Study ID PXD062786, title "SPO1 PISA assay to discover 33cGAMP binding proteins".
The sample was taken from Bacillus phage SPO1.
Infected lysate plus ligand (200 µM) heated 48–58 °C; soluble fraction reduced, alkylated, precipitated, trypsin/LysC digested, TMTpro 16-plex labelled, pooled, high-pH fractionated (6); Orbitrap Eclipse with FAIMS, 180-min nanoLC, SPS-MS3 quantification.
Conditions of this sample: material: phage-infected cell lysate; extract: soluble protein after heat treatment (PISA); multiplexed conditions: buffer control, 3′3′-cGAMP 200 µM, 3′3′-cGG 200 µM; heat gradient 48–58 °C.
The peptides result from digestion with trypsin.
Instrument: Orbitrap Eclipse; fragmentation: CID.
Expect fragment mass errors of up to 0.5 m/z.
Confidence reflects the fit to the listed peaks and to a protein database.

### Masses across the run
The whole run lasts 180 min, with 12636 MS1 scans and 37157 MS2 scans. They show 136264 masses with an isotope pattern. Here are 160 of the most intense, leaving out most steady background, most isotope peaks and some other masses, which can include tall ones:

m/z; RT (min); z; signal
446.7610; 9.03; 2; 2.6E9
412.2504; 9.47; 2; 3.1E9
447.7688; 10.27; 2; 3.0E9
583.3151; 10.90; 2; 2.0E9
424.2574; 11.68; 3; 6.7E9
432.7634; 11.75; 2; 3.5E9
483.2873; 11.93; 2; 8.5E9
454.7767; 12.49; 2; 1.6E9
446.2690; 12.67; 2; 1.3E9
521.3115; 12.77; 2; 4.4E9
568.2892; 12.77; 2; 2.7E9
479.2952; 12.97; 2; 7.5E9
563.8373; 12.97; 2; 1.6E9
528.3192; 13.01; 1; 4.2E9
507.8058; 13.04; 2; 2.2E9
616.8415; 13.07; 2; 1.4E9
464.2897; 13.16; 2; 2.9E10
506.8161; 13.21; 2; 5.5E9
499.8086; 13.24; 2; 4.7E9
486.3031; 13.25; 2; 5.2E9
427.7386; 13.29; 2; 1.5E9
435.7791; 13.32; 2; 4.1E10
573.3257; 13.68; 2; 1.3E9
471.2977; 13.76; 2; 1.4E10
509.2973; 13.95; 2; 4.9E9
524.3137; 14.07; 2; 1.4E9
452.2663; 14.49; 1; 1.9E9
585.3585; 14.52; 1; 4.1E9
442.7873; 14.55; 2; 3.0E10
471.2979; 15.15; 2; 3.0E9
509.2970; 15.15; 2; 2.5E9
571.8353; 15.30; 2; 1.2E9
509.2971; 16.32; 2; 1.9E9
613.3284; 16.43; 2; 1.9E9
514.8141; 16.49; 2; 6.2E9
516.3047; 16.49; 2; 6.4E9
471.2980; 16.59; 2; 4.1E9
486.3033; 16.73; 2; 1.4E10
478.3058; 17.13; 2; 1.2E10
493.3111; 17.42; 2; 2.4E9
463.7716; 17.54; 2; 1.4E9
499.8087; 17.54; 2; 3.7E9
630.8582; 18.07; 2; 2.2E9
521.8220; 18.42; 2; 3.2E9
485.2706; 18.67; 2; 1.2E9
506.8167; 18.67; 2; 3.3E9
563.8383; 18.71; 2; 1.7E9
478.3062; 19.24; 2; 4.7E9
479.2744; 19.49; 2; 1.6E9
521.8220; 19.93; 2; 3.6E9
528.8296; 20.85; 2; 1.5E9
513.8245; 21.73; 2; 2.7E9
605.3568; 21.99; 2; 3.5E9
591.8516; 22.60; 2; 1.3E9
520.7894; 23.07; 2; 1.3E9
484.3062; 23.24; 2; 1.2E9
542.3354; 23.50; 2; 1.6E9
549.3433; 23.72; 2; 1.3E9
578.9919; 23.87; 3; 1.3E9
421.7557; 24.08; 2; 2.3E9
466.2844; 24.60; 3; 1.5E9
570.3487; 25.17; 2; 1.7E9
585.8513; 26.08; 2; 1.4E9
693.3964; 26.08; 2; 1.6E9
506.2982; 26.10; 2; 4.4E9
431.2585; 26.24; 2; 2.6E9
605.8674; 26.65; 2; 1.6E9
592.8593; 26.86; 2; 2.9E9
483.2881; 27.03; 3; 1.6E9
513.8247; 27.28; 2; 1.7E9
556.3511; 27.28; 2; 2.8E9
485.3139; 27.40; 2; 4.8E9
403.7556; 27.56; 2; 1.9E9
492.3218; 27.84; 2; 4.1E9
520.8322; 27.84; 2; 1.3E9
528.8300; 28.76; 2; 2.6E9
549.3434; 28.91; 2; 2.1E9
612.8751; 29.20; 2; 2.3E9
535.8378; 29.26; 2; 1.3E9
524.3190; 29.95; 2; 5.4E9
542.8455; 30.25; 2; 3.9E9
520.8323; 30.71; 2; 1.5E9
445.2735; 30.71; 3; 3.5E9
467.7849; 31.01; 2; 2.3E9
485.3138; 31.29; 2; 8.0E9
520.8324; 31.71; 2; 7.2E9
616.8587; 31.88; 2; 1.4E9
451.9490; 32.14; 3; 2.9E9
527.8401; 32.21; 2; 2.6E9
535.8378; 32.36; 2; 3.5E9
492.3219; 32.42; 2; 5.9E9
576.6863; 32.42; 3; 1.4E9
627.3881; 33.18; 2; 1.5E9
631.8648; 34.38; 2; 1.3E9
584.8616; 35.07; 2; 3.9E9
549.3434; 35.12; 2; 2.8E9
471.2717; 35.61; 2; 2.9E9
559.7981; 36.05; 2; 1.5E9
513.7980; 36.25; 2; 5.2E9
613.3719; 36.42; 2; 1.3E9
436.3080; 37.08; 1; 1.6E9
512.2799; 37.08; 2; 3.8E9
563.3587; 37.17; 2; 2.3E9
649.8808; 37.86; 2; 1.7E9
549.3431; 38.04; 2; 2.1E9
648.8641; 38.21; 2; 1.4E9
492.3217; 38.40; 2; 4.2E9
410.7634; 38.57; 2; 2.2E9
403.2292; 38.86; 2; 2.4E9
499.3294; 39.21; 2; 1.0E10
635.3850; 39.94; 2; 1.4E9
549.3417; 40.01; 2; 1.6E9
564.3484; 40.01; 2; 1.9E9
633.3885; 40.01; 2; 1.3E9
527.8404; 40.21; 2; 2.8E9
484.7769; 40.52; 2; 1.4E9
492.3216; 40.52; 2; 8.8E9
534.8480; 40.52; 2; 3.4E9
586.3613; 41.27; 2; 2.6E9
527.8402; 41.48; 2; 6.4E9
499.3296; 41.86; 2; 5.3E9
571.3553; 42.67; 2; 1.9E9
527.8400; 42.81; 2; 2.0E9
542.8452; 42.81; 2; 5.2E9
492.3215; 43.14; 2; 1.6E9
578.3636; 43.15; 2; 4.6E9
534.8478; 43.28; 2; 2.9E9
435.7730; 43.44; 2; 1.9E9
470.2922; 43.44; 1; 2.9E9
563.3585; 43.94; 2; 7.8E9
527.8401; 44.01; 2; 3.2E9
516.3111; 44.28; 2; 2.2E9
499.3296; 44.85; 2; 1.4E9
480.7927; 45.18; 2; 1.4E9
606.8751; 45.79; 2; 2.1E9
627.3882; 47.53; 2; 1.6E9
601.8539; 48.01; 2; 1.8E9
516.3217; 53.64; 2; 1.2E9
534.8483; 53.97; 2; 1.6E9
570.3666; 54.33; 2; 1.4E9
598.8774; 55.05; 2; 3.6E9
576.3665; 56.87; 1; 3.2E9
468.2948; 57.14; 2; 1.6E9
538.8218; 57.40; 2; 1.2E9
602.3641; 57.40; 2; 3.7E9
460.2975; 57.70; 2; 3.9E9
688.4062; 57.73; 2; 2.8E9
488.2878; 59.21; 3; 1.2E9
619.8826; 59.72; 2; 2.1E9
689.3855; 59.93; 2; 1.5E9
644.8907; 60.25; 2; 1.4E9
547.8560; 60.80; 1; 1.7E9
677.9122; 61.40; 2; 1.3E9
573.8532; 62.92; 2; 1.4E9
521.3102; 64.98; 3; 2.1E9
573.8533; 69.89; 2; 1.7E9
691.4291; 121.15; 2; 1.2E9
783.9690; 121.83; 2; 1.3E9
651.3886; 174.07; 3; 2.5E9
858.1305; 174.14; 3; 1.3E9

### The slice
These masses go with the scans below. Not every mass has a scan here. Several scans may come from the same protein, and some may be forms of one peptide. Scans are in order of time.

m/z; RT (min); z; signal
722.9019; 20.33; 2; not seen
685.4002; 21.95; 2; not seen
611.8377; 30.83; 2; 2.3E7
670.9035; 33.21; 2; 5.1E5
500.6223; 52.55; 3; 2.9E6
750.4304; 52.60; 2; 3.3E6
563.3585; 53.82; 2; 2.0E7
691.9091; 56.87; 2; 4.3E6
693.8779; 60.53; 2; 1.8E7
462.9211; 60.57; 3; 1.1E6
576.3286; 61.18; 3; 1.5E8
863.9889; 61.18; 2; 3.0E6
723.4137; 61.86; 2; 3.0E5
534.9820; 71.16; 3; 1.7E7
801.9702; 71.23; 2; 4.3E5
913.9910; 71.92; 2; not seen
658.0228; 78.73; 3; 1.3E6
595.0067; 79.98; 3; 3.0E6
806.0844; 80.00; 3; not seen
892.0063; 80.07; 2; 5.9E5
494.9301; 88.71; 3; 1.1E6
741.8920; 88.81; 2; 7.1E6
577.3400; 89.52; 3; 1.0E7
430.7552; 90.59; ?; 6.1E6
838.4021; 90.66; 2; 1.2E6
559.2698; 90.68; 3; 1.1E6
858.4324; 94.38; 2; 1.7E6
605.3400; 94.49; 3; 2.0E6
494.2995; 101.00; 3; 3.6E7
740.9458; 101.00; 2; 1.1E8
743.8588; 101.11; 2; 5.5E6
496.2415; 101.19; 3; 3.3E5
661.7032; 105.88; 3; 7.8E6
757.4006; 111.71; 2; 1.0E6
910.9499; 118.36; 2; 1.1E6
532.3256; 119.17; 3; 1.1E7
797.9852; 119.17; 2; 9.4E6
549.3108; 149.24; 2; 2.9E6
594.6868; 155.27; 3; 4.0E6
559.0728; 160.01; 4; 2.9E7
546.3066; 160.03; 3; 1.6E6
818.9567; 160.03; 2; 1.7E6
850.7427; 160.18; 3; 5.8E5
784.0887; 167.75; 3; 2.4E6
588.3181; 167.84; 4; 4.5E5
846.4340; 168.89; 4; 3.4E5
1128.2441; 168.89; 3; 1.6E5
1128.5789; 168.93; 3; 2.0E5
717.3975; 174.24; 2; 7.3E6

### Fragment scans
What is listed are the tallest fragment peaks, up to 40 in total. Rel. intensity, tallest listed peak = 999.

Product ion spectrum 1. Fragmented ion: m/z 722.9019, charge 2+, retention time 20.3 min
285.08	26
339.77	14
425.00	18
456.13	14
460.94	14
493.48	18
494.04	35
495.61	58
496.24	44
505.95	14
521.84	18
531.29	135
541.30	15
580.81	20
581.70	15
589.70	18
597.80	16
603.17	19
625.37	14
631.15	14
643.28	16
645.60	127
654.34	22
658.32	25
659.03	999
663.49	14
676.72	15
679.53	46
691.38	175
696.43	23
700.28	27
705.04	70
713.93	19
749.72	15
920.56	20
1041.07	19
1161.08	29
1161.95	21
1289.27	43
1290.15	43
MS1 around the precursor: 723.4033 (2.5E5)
Call: (+304.21)-VHHAVAAAVEH
Probability correct: 0.99
Peak identities: 285.08 = y2, 696.43 = y7, 531.29 = b8^2+, 645.60 = b10^2+

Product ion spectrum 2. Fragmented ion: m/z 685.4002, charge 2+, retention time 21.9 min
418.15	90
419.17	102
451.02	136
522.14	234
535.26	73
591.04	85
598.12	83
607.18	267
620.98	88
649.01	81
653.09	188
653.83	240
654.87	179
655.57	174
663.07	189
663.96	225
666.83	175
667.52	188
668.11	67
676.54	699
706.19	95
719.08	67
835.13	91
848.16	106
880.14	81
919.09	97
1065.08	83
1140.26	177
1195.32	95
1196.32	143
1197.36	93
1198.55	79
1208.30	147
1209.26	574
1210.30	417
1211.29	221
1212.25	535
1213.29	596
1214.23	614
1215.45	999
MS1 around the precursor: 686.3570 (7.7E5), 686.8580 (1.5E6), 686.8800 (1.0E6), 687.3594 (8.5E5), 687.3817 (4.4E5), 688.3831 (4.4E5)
Call: (+304.21)-NATQEAK(+304.21)
Probability correct: 0.80
Peak identities: 451.02 = y1, 522.14 = y2, 880.14 = y5, 419.17 = b1, 591.04 = b3, 719.08 = b4, 848.16 = b5, 919.09 = b6, 676.54 = parent-H2O^2+

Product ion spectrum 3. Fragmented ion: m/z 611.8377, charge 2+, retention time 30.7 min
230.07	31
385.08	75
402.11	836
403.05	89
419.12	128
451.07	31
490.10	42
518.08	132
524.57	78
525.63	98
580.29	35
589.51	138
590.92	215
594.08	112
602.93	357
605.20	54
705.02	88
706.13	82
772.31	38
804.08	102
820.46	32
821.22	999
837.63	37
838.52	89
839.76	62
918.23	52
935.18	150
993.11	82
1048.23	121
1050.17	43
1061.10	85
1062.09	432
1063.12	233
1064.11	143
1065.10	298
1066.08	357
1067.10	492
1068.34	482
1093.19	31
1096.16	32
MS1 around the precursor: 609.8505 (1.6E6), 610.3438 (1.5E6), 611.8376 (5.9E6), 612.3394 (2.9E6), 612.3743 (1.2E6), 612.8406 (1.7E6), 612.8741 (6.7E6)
Call: (+304.21)-NVSTDNLR
Probability correct: 0.99
Peak identities: 402.11 = y3, 705.02 = y6, 804.08 = y7, 419.12 = b1, 518.08 = b2, 605.20 = b3, 821.22 = b5, 935.18 = b6, 1048.23 = b7, 385.08 = y3-NH3, 918.23 = b6-NH3, 490.10 = a2, 602.93 = parent-H2O^2+, 403.05 = y3 iso1

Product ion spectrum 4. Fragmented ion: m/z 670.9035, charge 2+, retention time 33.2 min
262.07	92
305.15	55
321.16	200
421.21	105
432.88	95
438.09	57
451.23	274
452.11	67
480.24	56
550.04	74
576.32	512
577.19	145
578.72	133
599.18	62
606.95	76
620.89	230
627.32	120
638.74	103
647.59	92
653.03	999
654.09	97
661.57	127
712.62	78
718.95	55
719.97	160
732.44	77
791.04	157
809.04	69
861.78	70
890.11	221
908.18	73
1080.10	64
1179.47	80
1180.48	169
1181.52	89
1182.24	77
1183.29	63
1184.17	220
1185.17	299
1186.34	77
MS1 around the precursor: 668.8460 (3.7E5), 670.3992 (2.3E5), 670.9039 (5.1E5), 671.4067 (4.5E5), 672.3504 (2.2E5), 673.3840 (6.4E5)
Call: (+304.21)-SAQEAVK(+304.21)
Probability correct: 0.35
Peak identities: 451.23 = y1, 550.04 = y2, 719.97 = b4, 791.04 = b5, 890.11 = b6, 432.88 = y1-H2O, 661.57 = parent-H2O^2+, 452.11 = y1 iso1

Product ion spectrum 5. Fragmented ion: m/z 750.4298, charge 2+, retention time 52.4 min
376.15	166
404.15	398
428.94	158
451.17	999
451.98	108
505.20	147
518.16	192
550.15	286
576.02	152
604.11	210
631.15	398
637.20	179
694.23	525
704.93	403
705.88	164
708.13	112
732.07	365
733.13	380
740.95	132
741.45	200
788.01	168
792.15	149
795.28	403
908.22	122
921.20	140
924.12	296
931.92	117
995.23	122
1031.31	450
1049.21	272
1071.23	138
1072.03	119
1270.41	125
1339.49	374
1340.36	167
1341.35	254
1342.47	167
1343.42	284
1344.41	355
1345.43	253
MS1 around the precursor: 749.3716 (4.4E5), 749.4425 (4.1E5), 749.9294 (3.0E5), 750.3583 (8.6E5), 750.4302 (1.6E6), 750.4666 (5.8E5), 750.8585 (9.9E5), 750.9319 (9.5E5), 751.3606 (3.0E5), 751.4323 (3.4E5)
Call: (+304.21)-SLSAEEQK(+304.21)
Probability correct: 0.98
Peak identities: 451.17 = y1, 505.20 = b2, 741.45 = parent-H2O^2+, 451.98 = y1 iso1

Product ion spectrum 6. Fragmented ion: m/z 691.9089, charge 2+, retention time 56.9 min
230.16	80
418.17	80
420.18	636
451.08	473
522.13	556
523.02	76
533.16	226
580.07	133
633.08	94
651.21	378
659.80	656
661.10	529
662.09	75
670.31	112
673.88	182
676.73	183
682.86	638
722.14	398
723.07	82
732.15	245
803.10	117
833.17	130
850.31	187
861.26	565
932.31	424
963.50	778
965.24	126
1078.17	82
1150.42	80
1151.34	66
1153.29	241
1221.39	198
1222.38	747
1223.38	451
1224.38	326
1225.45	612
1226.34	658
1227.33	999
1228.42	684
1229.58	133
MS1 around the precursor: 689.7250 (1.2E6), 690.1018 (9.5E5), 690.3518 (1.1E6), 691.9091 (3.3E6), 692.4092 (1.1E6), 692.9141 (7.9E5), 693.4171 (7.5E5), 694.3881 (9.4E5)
Call: (+304.21)-DLQAEAK(+304.21)
Probability correct: 0.99
Peak identities: 451.08 = y1, 522.13 = y2, 651.21 = y3, 722.14 = y4, 850.31 = y5, 963.50 = y6, 420.18 = b1, 533.16 = b2, 661.10 = b3, 732.15 = b4, 861.26 = b5, 932.31 = b6, 633.08 = a3 or y3-H2O, 682.86 = parent-H2O^2+, 523.02 = y2 iso1, 662.09 = b3 iso1, 723.07 = y4 iso1

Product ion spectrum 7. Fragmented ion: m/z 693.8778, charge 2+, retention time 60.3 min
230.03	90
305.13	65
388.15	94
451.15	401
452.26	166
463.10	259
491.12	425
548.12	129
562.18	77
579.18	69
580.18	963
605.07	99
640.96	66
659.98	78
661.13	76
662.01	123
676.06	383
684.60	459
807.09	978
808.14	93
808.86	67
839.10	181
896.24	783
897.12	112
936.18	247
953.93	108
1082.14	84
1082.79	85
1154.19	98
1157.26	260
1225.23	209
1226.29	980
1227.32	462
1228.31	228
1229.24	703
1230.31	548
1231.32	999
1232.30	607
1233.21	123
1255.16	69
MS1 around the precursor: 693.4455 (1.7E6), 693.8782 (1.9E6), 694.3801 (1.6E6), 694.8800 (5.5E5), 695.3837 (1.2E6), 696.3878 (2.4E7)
Call: (+304.21)-WGGSDEK(+304.21)
Probability correct: 0.95
Peak identities: 451.15 = y1, 580.18 = y2, 839.10 = y5, 896.24 = y6, 491.12 = b1, 548.12 = b2, 605.07 = b3, 807.09 = b5, 936.18 = b6, 562.18 = y2-H2O, 463.10 = a1, 684.60 = parent-H2O^2+, 452.26 = y1 iso1, 808.14 = b5 iso1, 897.12 = y6 iso1

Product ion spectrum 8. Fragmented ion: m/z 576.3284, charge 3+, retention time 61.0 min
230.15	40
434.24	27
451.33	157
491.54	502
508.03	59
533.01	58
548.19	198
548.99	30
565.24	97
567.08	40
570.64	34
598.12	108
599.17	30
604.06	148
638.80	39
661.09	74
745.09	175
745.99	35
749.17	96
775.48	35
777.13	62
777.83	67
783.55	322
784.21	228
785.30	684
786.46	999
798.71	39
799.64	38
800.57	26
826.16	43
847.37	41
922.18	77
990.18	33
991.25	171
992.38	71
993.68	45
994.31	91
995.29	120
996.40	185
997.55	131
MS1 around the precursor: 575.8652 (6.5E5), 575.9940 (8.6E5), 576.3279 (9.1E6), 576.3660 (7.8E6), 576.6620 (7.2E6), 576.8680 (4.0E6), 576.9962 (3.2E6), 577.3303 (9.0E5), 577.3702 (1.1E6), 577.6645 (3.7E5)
Call: (+304.21)-NNPDRVEFK(+304.21)
Probability correct: 0.99
Peak identities: 598.12 = y2, 826.16 = y4, 491.54 = y5^2+, 533.01 = b2, 745.09 = b4, 565.24 = b7^2+, 638.80 = b8^2+, 451.33 = b5^2+ or y1, 599.17 = y2 iso1, 745.99 = b4 iso1

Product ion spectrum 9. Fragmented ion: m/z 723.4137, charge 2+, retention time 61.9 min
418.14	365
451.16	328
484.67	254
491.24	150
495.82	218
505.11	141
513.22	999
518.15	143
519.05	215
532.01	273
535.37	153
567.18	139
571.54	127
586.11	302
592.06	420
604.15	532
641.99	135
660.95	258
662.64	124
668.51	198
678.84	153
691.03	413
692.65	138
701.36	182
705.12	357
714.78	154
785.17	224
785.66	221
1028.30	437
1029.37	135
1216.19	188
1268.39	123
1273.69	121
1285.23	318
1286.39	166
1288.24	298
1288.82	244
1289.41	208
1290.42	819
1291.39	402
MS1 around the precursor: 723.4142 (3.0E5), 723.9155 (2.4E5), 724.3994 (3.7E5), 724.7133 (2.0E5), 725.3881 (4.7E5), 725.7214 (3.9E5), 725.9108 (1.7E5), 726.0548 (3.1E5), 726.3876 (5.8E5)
Call: (+304.21)-LNEGYNK(+304.21)
Probability correct: 0.25
Peak identities: 451.16 = y1, 785.17 = y4, 1028.30 = y6, 418.14 = b1, 532.01 = b2, 660.95 = b3, 1029.37 = y6 iso1

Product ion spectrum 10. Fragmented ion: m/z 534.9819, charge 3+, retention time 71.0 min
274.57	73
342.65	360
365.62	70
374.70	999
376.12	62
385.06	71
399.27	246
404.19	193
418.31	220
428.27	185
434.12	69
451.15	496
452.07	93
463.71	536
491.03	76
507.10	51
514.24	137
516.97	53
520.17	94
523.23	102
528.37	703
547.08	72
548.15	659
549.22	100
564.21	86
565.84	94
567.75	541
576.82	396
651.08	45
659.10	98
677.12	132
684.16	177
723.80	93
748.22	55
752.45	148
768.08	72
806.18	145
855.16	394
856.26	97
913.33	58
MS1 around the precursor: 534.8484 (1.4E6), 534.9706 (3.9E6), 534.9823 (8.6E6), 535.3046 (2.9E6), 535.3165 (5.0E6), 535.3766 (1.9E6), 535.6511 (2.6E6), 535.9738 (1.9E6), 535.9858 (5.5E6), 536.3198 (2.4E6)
Call: (+304.21)-IEHIEEPK(+304.21)
Probability correct: 0.99
Peak identities: 451.15 = y1, 548.15 = y2, 274.57 = y2^2+, 677.12 = y3, 806.18 = y4, 404.19 = y4^2+, 418.31 = b1, 547.08 = b2, 684.16 = b3, 342.65 = b3^2+, 399.27 = b4^2+, 463.71 = b5^2+, 528.37 = b6^2+, 576.82 = b7^2+, 434.12 = y1-NH3, 659.10 = y3-H2O, 567.75 = b7-H2O^2+, 452.07 = y1 iso1, 549.22 = y2 iso1

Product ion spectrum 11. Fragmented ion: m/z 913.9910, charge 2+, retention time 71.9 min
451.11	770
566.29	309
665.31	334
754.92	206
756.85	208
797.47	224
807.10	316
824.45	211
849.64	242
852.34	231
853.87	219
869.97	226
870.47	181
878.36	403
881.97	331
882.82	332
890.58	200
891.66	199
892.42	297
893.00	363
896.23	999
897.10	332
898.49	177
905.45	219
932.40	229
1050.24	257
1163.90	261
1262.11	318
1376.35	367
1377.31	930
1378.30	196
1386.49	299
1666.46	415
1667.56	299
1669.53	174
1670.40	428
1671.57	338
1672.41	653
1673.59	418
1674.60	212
Call: (+304.21)-HGEEYEIVDK(+304.21)
Probability correct: 0.30
Peak identities: 451.11 = y1, 566.29 = y2, 665.31 = y3, 1376.35 = b9, 892.42 = a5

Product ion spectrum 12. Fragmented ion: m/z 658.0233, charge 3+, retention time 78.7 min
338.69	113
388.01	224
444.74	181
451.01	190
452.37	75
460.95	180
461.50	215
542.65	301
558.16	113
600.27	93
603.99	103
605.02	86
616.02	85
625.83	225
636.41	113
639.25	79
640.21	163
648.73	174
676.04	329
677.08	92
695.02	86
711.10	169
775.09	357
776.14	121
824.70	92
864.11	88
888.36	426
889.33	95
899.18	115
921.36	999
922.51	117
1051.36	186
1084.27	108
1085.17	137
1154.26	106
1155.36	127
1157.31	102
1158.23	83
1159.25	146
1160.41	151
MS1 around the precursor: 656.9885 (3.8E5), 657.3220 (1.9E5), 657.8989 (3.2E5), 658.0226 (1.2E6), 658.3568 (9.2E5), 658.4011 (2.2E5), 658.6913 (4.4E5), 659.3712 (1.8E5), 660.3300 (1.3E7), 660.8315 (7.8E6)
Call: (+304.21)-GANEVLYPEHAQALR
Probability correct: 0.99
Peak identities: 558.16 = y5, 921.36 = y8, 461.50 = y8^2+, 1084.27 = y9, 542.65 = y9^2+, 648.73 = y11^2+, 676.04 = b4, 338.69 = b4^2+, 775.09 = b5, 888.36 = b6, 444.74 = b6^2+, 1051.36 = b7, 639.25 = b9^2+, 899.18 = b14^2+, 677.08 = b4 iso1, 776.14 = b5 iso1, 889.33 = b6 iso1, 922.51 = y8 iso1

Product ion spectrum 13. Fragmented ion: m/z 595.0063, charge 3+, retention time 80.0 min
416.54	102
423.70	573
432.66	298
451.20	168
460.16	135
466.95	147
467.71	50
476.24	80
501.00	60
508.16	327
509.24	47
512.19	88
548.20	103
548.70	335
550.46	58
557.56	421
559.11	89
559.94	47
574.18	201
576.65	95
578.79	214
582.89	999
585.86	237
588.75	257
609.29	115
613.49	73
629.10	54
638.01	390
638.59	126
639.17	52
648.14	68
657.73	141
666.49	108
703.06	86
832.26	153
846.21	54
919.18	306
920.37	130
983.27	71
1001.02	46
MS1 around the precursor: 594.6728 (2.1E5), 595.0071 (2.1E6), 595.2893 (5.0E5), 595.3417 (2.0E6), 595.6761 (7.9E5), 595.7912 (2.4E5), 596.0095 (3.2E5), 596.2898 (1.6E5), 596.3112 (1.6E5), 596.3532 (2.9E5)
Call: (+304.21)-DVIAESPTGTGK(+304.21)
Probability correct: 0.99
Peak identities: 451.20 = y1, 508.16 = y2, 609.29 = y3, 432.66 = y6^2+, 476.24 = y7^2+, 576.65 = y9^2+, 832.26 = b5, 919.18 = b6, 460.16 = b6^2+, 559.11 = b8^2+, 638.01 = b10^2+, 648.14 = y4-H2O, 578.79 = b9-H2O^2+, 657.73 = b11-H2O^2+, 666.49 = y4 or b11^2+, 509.24 = y2 iso1, 920.37 = b6 iso1

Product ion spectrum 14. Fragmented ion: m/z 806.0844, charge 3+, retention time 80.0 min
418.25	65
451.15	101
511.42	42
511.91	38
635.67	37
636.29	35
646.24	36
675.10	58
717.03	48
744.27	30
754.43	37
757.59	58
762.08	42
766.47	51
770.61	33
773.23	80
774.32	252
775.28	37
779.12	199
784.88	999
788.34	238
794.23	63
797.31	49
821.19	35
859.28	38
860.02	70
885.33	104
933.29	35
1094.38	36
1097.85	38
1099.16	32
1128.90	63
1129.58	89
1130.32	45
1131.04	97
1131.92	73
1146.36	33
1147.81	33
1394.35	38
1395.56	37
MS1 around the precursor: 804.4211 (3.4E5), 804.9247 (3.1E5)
Call: (+304.21)-QNQGVTVDFTHGEM(+15.99)TK(+304.21)
Probability correct: 0.60
Peak identities: 451.15 = y1, 885.33 = y5, 635.67 = y8^2+, 675.10 = b3, 1146.36 = b8, 1394.35 = b10, 766.47 = b11^2+, 859.28 = b13^2+, 784.88 = y11-NH3^2+ or y11-H2O^2+

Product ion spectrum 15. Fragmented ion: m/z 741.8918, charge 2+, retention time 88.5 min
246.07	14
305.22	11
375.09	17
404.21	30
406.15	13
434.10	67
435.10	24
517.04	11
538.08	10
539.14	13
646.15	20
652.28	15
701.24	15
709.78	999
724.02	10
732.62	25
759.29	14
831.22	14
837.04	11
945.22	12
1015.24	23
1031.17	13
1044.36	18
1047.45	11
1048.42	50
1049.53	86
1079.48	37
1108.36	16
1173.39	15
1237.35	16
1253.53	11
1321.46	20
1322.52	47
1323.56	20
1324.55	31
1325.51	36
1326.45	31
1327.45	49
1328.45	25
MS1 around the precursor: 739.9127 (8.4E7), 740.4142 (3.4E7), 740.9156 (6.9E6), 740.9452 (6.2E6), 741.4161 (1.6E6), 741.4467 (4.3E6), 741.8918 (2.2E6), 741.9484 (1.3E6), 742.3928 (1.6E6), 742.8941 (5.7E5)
Call: (+304.21)-VIELSM(+15.99)DEAR
Probability correct: 0.90
Peak identities: 1079.48 = y9, 404.21 = b1, 732.62 = parent-H2O^2+

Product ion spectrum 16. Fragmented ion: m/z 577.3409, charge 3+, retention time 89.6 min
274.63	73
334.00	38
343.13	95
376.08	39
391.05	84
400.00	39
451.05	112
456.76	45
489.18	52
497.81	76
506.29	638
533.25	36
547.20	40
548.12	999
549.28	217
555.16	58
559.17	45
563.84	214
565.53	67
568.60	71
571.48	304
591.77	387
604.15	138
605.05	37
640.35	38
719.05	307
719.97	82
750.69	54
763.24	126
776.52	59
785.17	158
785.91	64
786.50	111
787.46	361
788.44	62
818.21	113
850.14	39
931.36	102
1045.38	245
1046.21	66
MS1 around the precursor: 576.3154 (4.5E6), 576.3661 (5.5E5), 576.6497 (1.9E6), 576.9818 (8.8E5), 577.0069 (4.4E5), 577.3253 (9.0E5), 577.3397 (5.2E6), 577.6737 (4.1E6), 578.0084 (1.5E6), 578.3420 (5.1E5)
Call: (+304.21)-ALN(+0.98)DVLNHPK(+304.21)
Probability correct: 0.99
Peak identities: 451.05 = y1, 548.12 = y2, 274.63 = y2^2+, 343.13 = y3^2+, 400.00 = y4^2+, 456.76 = y5^2+, 506.29 = y6^2+, 563.84 = y7^2+, 376.08 = b1, 489.18 = b2, 604.15 = b3, 719.05 = b4, 818.21 = b5, 931.36 = b6, 1045.38 = b7, 591.77 = b8^2+, 640.35 = b9^2+, 571.48 = parent-H2O^3+, 549.28 = y2 iso1, 605.05 = b3 iso1, 719.97 = b4 iso1, 1046.21 = b7 iso1

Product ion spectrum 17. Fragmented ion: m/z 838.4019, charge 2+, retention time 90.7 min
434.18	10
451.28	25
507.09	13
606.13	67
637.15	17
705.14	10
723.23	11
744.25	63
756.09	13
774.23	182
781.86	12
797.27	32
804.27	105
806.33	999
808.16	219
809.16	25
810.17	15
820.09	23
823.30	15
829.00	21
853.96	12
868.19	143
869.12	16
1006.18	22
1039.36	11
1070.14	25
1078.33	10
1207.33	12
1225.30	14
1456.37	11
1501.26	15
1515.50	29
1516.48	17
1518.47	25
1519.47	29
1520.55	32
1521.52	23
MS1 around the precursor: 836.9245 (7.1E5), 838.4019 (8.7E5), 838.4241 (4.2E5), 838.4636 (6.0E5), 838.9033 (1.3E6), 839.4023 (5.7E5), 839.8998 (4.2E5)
Call: (+304.21)-SVDM(+15.99)DPIFM(+15.99)ER
Probability correct: 0.99
Peak identities: 808.16 = y6, 1070.14 = y8, 606.13 = b3, 868.19 = b5, 1078.33 = b7, 809.16 = y6 iso1, 869.12 = b5 iso1

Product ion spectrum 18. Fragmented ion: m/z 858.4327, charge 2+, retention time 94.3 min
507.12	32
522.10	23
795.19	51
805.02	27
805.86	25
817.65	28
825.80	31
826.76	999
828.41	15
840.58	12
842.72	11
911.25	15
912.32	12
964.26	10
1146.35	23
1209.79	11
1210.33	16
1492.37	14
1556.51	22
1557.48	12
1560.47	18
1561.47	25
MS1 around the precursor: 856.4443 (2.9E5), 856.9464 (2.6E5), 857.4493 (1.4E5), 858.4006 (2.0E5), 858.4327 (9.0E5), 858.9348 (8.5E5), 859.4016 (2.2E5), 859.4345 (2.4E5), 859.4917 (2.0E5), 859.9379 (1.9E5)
Call: (+304.21)-SDM(+15.99)VSAPGEFSIR
Probability correct: 0.90
Peak identities: 522.10 = y4, 507.12 = b2, 911.25 = b6

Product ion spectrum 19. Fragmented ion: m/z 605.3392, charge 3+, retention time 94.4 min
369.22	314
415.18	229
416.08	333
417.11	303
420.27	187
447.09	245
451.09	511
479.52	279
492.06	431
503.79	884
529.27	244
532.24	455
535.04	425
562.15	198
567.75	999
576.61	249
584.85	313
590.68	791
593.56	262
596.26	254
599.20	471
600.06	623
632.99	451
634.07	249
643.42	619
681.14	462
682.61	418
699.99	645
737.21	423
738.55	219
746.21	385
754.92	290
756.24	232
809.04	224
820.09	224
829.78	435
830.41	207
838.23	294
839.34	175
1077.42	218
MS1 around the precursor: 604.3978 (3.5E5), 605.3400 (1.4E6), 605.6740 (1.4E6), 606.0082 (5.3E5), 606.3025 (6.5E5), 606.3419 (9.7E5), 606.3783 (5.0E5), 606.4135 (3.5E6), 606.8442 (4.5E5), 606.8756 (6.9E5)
Call: (+304.21)-AEGALTETHAILQR
Probability correct: 0.99
Peak identities: 416.08 = y3, 529.27 = y4, 600.06 = y5, 737.21 = y6, 369.22 = y6^2+, 838.23 = y7, 535.04 = y9^2+, 562.15 = b3, 632.99 = b4, 746.21 = b5, 1077.42 = b8, 643.42 = b10^2+, 699.99 = b11^2+, 756.24 = b12^2+, 820.09 = b13^2+, 479.52 = b7-H2O^2+, 599.20 = parent-H2O^3+, 634.07 = b4 iso1, 839.34 = y7 iso1

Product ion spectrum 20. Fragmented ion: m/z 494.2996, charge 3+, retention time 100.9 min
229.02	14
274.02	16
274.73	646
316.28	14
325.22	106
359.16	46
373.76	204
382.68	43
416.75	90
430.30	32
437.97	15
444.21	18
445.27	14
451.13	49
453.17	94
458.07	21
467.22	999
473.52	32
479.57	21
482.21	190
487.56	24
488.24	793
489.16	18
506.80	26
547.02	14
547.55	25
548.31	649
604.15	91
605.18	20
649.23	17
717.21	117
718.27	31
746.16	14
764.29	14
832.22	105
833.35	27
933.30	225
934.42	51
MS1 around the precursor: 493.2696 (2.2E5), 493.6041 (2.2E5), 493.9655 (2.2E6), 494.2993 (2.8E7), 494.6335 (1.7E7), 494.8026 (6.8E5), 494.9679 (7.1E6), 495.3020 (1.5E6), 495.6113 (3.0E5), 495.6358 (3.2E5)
Call: (+304.21)-EGLLDTPK(+304.21)
Probability correct: 0.99
Peak identities: 451.13 = y1, 548.31 = y2, 274.73 = y2^2+, 649.23 = y3, 325.22 = y3^2+, 764.29 = y4, 382.68 = y4^2+, 604.15 = b3, 717.21 = b4, 359.16 = b4^2+, 832.22 = b5, 416.75 = b5^2+, 933.30 = b6, 467.22 = b6^2+, 373.76 = y4-H2O^2+, 430.30 = y5-H2O^2+, 458.07 = b6-H2O^2+, 506.80 = b7-H2O^2+, 488.24 = parent-H2O^3+, 605.18 = b3 iso1, 718.27 = b4 iso1, 833.35 = b5 iso1, 934.42 = b6 iso1

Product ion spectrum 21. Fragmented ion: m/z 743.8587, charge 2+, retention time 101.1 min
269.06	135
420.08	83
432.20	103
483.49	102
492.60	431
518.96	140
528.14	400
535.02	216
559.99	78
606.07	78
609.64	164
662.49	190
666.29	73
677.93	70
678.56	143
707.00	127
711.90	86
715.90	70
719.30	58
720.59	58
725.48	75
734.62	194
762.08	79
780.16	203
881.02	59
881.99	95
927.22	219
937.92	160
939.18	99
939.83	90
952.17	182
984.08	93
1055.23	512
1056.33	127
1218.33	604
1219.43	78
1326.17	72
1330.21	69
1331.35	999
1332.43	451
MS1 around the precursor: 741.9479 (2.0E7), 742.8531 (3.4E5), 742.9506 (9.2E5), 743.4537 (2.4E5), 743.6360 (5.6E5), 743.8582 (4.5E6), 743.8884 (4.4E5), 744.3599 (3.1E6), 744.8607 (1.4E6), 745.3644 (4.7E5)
Call: (+304.21)-DDSSAFGAYLH
Probability correct: 0.99
Peak identities: 269.06 = y2, 432.20 = y3, 559.99 = y5, 707.00 = y6, 952.17 = y9, 420.08 = b1, 535.02 = b2, 780.16 = b5, 927.22 = b6, 984.08 = b7, 1055.23 = b8, 1218.33 = b9, 1331.35 = b10, 762.08 = b5-H2O, 734.62 = parent-H2O^2+, 1056.33 = b8 iso1, 1219.43 = b9 iso1, 1332.43 = b10 iso1

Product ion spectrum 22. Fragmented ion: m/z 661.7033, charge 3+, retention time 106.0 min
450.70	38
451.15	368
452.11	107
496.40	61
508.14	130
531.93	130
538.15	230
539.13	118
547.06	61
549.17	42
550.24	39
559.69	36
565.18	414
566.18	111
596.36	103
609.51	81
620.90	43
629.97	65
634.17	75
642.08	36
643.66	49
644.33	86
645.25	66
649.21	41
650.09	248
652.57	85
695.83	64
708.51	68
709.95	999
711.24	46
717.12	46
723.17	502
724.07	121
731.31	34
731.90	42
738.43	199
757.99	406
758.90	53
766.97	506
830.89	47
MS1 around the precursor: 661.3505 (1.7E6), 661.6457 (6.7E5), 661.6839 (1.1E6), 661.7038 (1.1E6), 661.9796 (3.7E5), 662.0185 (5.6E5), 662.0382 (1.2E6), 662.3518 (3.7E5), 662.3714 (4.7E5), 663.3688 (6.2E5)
Call: (+304.21)-TSQIADAAENIGGK(+304.21)
Probability correct: 0.75
Peak identities: 451.15 = y1, 508.14 = y2, 565.18 = y3, 596.36 = b9^2+, 709.95 = b11^2+, 738.43 = b12^2+, 766.97 = b13^2+, 644.33 = b10-H2O^2+, 757.99 = b13-H2O^2+, 531.93 = b8^2+ or y8^2+, 452.11 = y1 iso1, 566.18 = y3 iso1

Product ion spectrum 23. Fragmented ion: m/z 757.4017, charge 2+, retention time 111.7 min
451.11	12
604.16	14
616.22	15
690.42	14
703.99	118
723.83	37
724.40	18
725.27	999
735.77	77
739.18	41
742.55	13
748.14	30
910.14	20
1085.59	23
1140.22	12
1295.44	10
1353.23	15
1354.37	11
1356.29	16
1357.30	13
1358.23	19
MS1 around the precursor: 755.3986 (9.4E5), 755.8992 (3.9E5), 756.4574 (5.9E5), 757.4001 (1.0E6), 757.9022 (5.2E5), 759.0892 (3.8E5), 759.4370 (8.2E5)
Call: (+304.21)-GIEFM(+15.99)LEQAR
Probability correct: 0.90
Peak identities: 910.14 = y7, 604.16 = b3, 748.14 = parent-H2O^2+

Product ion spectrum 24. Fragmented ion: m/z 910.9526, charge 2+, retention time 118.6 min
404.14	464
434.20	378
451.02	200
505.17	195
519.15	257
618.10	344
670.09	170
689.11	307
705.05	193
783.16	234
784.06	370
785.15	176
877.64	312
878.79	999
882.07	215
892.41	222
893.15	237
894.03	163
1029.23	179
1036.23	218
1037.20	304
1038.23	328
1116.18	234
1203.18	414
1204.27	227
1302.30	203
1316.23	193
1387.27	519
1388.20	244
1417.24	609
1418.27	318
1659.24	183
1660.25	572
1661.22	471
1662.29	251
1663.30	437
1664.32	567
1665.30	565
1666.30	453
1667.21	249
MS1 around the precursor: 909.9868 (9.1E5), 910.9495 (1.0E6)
Call: (+304.21)-EALSSFSFEDQTR
Probability correct: 0.99
Peak identities: 404.14 = y3, 519.15 = y4, 882.07 = y7, 1029.23 = y8, 1116.18 = y9, 1203.18 = y10, 1316.23 = y11, 1387.27 = y12, 434.20 = b1, 505.17 = b2, 618.10 = b3, 705.05 = b4, 1302.30 = b9, 1417.24 = b10, 1204.27 = y10 iso1, 1388.20 = y12 iso1, 1418.27 = b10 iso1

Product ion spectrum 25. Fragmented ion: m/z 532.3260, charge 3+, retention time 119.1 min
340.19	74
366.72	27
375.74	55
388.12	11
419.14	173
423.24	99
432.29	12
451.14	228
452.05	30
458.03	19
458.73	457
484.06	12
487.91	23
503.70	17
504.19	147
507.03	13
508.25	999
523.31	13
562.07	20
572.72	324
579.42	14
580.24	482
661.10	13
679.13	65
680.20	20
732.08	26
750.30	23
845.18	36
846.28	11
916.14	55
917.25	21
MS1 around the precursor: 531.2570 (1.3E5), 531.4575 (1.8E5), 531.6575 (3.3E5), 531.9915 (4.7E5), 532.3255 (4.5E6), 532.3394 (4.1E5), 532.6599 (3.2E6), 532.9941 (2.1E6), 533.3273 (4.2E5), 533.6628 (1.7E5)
Call: (+304.21)-LNEALAVEK(+304.21)
Probability correct: 0.99
Peak identities: 451.14 = y1, 580.24 = y2, 679.13 = y3, 340.19 = y3^2+, 750.30 = y4, 375.74 = y4^2+, 732.08 = b4, 845.18 = b5, 916.14 = b6, 458.73 = b6^2+, 508.25 = b7^2+, 572.72 = b8^2+, 562.07 = y2-H2O, 504.19 = a2, 423.24 = b5^2+ or y5-H2O^2+, 452.05 = y1 iso1, 680.20 = y3 iso1, 846.28 = b5 iso1, 917.25 = b6 iso1

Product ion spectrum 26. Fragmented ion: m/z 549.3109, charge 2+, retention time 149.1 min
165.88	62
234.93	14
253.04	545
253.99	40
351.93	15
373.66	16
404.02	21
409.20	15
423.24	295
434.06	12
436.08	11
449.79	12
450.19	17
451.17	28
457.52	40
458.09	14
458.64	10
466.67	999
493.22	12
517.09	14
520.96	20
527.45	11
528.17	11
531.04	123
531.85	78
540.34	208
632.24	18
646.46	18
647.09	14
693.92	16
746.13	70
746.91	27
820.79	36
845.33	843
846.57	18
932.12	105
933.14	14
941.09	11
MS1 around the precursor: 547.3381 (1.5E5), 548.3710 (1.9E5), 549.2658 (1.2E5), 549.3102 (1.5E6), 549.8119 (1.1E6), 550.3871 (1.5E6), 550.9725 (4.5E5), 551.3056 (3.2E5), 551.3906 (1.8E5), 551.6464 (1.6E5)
Call: (+304.21)-VLDNVSF
Probability correct: 0.99
Peak identities: 165.88 = y1, 253.04 = y2, 404.02 = b1, 746.13 = b4, 845.33 = b5, 932.12 = b6, 540.34 = parent-H2O^2+, 933.14 = b6 iso1

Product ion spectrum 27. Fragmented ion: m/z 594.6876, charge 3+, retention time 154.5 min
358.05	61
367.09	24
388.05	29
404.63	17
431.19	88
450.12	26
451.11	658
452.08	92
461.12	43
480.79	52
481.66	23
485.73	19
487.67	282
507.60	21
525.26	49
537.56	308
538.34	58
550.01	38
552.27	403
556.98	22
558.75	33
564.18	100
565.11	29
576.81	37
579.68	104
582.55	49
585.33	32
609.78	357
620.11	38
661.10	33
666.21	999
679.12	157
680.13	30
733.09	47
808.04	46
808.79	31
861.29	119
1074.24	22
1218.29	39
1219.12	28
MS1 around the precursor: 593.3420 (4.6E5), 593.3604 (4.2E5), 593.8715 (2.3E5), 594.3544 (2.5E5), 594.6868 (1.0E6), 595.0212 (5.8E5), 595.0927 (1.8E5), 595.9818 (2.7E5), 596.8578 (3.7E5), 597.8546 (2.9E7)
Call: (+304.21)-TDVLQLEDLK(+304.21)
Probability correct: 0.99
Peak identities: 451.11 = y1, 564.18 = y2, 679.12 = y3, 808.04 = y4, 461.12 = y5^2+, 525.26 = y6^2+, 620.11 = b3, 733.09 = b4, 861.29 = b5, 431.19 = b5^2+, 487.67 = b6^2+, 552.27 = b7^2+, 1218.29 = b8, 609.78 = b8^2+, 666.21 = b9^2+, 661.10 = y3-H2O, 452.08 = y1 iso1, 565.11 = y2 iso1, 680.13 = y3 iso1, 1219.12 = b8 iso1

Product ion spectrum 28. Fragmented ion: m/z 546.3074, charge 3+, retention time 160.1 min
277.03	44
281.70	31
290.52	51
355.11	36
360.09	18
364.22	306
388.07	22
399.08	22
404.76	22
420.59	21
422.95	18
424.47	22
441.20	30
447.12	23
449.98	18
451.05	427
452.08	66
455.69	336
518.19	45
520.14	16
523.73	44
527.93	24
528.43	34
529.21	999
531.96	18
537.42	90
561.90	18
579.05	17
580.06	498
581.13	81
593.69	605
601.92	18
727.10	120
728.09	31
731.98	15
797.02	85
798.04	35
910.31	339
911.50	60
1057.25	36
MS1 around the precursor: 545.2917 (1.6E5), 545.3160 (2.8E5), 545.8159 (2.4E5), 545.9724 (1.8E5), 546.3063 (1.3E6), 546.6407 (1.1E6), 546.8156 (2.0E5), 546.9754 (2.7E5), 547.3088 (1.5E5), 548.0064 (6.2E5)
Call: (+304.21)-TFDELFEK(+304.21)
Probability correct: 0.99
Peak identities: 451.05 = y1, 580.06 = y2, 290.52 = y2^2+, 727.10 = y3, 364.22 = y3^2+, 420.59 = y4^2+, 797.02 = b4, 399.08 = b4^2+, 910.31 = b5, 455.69 = b5^2+, 1057.25 = b6, 529.21 = b6^2+, 593.69 = b7^2+, 452.08 = y1 iso1, 581.13 = y2 iso1, 728.09 = y3 iso1, 798.04 = b4 iso1, 911.50 = b5 iso1

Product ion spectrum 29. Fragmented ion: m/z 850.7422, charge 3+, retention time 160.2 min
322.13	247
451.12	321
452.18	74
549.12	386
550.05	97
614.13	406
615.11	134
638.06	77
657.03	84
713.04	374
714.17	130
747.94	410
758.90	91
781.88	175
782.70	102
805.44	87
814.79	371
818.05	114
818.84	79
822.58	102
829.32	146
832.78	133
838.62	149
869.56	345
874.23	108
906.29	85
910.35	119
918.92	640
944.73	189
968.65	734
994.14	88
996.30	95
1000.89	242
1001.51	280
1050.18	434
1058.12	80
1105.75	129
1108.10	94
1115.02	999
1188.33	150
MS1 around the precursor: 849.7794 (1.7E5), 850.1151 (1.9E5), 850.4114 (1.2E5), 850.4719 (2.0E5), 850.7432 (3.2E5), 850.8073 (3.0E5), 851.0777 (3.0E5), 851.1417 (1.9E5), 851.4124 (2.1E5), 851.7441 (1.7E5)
Call: (+304.21)-YGLTGTVDDSEDSDEINIFR
Probability correct: 0.90
Peak identities: 322.13 = y2, 549.12 = y4, 944.73 = b15^2+, 1001.51 = b16^2+, 1115.02 = b18^2+, 713.04 = b11-H2O^2+, 906.29 = y7 or y16^2+, 550.05 = y4 iso1

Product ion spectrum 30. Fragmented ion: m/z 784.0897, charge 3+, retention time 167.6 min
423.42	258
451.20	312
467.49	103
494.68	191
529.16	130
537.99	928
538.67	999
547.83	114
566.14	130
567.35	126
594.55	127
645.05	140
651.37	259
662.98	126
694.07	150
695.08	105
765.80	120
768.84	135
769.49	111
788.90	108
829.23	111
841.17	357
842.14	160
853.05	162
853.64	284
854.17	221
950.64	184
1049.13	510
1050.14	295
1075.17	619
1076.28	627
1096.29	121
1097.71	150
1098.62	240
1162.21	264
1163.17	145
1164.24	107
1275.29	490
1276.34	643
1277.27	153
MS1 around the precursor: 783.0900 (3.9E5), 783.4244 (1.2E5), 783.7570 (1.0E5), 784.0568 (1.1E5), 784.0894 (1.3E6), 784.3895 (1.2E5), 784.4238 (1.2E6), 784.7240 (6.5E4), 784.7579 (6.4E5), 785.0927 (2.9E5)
Call: (+304.21)-DQDSLADIIPHFQDK(+304.21)
Probability correct: 0.99
Peak identities: 451.20 = y1, 566.14 = y2, 694.07 = y3, 841.17 = y4, 1075.17 = y6, 537.99 = y6^2+, 594.55 = y7^2+, 651.37 = y8^2+, 547.83 = b2, 662.98 = b3, 1049.13 = b7, 1162.21 = b8, 1275.29 = b9, 829.23 = b12^2+, 950.64 = b14^2+, 645.05 = b3-H2O, 842.14 = y4 iso1, 1050.14 = b7 iso1, 1163.17 = b8 iso1

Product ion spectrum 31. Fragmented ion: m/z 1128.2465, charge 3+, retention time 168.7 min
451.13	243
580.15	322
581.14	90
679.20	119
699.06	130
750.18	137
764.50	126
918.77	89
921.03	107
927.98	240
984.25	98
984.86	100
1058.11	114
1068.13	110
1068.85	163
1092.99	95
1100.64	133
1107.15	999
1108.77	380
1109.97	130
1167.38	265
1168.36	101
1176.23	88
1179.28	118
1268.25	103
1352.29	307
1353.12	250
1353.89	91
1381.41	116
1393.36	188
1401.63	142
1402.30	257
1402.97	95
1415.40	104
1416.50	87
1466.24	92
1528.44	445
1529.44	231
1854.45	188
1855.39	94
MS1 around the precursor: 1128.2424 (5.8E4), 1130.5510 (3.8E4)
Call: (+304.21)-YLISSAEVTM(+15.99)LPNTYAEADDQAVEK(+304.21)
Probability correct: 0.99
Peak identities: 451.13 = y1, 580.15 = y2, 679.20 = y3, 750.18 = y4, 1179.28 = y8, 1854.45 = y14, 927.98 = y14^2+, 984.86 = y15^2+, 1058.11 = y16^2+, 1108.77 = y17^2+, 1401.63 = y23^2+, 1068.13 = b7, 1167.38 = b8, 1268.25 = b9, 1415.40 = b10, 1528.44 = b11, 921.03 = b14^2+, 1352.29 = b22^2+, 1402.30 = b23^2+, 918.77 = y14-H2O^2+, 1168.36 = b8 iso1, 1416.50 = b10 iso1, 1529.44 = b11 iso1, 1855.39 = y14 iso1

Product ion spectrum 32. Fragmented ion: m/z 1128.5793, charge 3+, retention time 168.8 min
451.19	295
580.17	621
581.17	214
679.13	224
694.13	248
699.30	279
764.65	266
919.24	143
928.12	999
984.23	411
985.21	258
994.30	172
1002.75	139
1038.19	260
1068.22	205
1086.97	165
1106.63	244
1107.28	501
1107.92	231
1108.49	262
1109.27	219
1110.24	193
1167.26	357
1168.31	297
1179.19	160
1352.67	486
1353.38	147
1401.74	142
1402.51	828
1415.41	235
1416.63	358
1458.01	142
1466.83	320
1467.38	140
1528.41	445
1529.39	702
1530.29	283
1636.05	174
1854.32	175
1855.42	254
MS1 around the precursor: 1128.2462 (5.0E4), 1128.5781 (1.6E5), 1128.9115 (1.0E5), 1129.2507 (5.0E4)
Call: (+304.21)-YLISSAEVTM(+15.99)LPNTYAEADDQAVEK(+304.21) as its M+1 isotope
Probability correct: 0.99
Peak identities: 451.19 = y1, 580.17 = y2, 679.13 = y3, 1179.19 = y8, 928.12 = y14^2+, 984.23 = y15^2+, 1458.01 = y24^2+, 694.13 = b3, 1068.22 = b7, 1167.26 = b8, 1415.41 = b10, 1528.41 = b11, 764.65 = b11^2+, 1002.75 = b15^2+, 1038.19 = b16^2+, 1352.67 = b22^2+, 1402.51 = b23^2+, 1466.83 = b24^2+, 919.24 = y14-NH3^2+ or y14-H2O^2+, 1168.31 = b8 iso1

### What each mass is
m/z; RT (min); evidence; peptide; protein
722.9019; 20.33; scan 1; (+304.21)-VHHAVAAAVEH; -
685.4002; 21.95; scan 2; (+304.21)-NATQEAK(+304.21) (uncertain); -
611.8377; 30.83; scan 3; (+304.21)-NVSTDNLR; -
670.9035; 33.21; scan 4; (+304.21)-SAQEAVK(+304.21) (only a guess); Gp19.5 (B6V2R8), if the peptide is right
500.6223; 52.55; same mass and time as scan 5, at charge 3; (+304.21)-SLSAEEQK(+304.21); -
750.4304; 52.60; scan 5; (+304.21)-SLSAEEQK(+304.21); -
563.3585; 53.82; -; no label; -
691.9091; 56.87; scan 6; (+304.21)-DLQAEAK(+304.21); Gp19.5 (B6V2R8)
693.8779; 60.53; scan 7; (+304.21)-WGGSDEK(+304.21); -
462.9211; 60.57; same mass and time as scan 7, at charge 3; (+304.21)-WGGSDEK(+304.21); -
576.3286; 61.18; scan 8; (+304.21)-NNPDRVEFK(+304.21); -
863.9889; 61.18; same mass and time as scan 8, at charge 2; (+304.21)-NNPDRVEFK(+304.21); -
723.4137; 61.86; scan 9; (+304.21)-LNEGYNK(+304.21) (only a guess); Gp19.5 (B6V2R8), if the peptide is right
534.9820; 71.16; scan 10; (+304.21)-IEHIEEPK(+304.21); -
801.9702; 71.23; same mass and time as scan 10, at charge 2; (+304.21)-IEHIEEPK(+304.21); -
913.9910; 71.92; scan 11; (+304.21)-HGEEYEIVDK(+304.21) (only a guess); Gp19.5 (B6V2R8), if the peptide is right
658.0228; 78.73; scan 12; (+304.21)-GANEVLYPEHAQALR; -
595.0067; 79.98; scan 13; (+304.21)-DVIAESPTGTGK(+304.21); -
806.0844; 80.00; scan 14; (+304.21)-QNQGVTVDFTHGEM(+15.99)TK(+304.21) (uncertain); Gp19.5 (B6V2R8), if the peptide is right
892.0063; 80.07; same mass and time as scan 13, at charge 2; (+304.21)-DVIAESPTGTGK(+304.21); -
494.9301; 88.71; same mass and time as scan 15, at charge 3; (+304.21)-VIELSM(+15.99)DEAR; -
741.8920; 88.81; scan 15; (+304.21)-VIELSM(+15.99)DEAR; -
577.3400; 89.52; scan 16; (+304.21)-ALN(+0.98)DVLNHPK(+304.21); -
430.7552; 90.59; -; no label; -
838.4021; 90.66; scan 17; (+304.21)-SVDM(+15.99)DPIFM(+15.99)ER; -
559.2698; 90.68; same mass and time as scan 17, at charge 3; (+304.21)-SVDM(+15.99)DPIFM(+15.99)ER; -
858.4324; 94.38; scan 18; (+304.21)-SDM(+15.99)VSAPGEFSIR; -
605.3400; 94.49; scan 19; (+304.21)-AEGALTETHAILQR; -
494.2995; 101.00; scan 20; (+304.21)-EGLLDTPK(+304.21); -
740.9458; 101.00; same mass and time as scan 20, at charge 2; (+304.21)-EGLLDTPK(+304.21); -
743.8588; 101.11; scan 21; (+304.21)-DDSSAFGAYLH; -
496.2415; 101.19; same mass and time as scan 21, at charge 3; (+304.21)-DDSSAFGAYLH; -
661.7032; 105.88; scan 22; (+304.21)-TSQIADAAENIGGK(+304.21) (uncertain); -
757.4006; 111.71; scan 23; (+304.21)-GIEFM(+15.99)LEQAR; -
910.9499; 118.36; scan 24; (+304.21)-EALSSFSFEDQTR; -
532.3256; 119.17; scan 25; (+304.21)-LNEALAVEK(+304.21); Gp19.5 (B6V2R8)
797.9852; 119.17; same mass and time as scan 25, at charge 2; (+304.21)-LNEALAVEK(+304.21); Gp19.5 (B6V2R8)
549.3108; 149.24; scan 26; (+304.21)-VLDNVSF; -
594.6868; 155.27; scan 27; (+304.21)-TDVLQLEDLK(+304.21); -
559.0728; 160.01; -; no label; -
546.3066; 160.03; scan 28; (+304.21)-TFDELFEK(+304.21); -
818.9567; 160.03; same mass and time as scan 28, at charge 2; (+304.21)-TFDELFEK(+304.21); -
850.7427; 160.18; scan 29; (+304.21)-YGLTGTVDDSEDSDEINIFR; Gp19.5 (B6V2R8)
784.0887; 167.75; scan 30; (+304.21)-DQDSLADIIPHFQDK(+304.21); -
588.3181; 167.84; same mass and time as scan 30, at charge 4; (+304.21)-DQDSLADIIPHFQDK(+304.21); -
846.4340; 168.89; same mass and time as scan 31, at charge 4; (+304.21)-YLISSAEVTM(+15.99)LPNTYAEADDQAVEK(+304.21); -
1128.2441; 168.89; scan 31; (+304.21)-YLISSAEVTM(+15.99)LPNTYAEADDQAVEK(+304.21); -
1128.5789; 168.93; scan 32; (+304.21)-YLISSAEVTM(+15.99)LPNTYAEADDQAVEK(+304.21) as its M+1 isotope; -
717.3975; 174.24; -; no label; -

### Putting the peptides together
- Scans 6, 25 and 29: 3 peptides of Gp19.5 (19.5, B6V2R8). These scans cover residues 24-32, 220-226 and 304-323 of its 530 residues. Scans 4, 9, 11 and 14 may belong here too.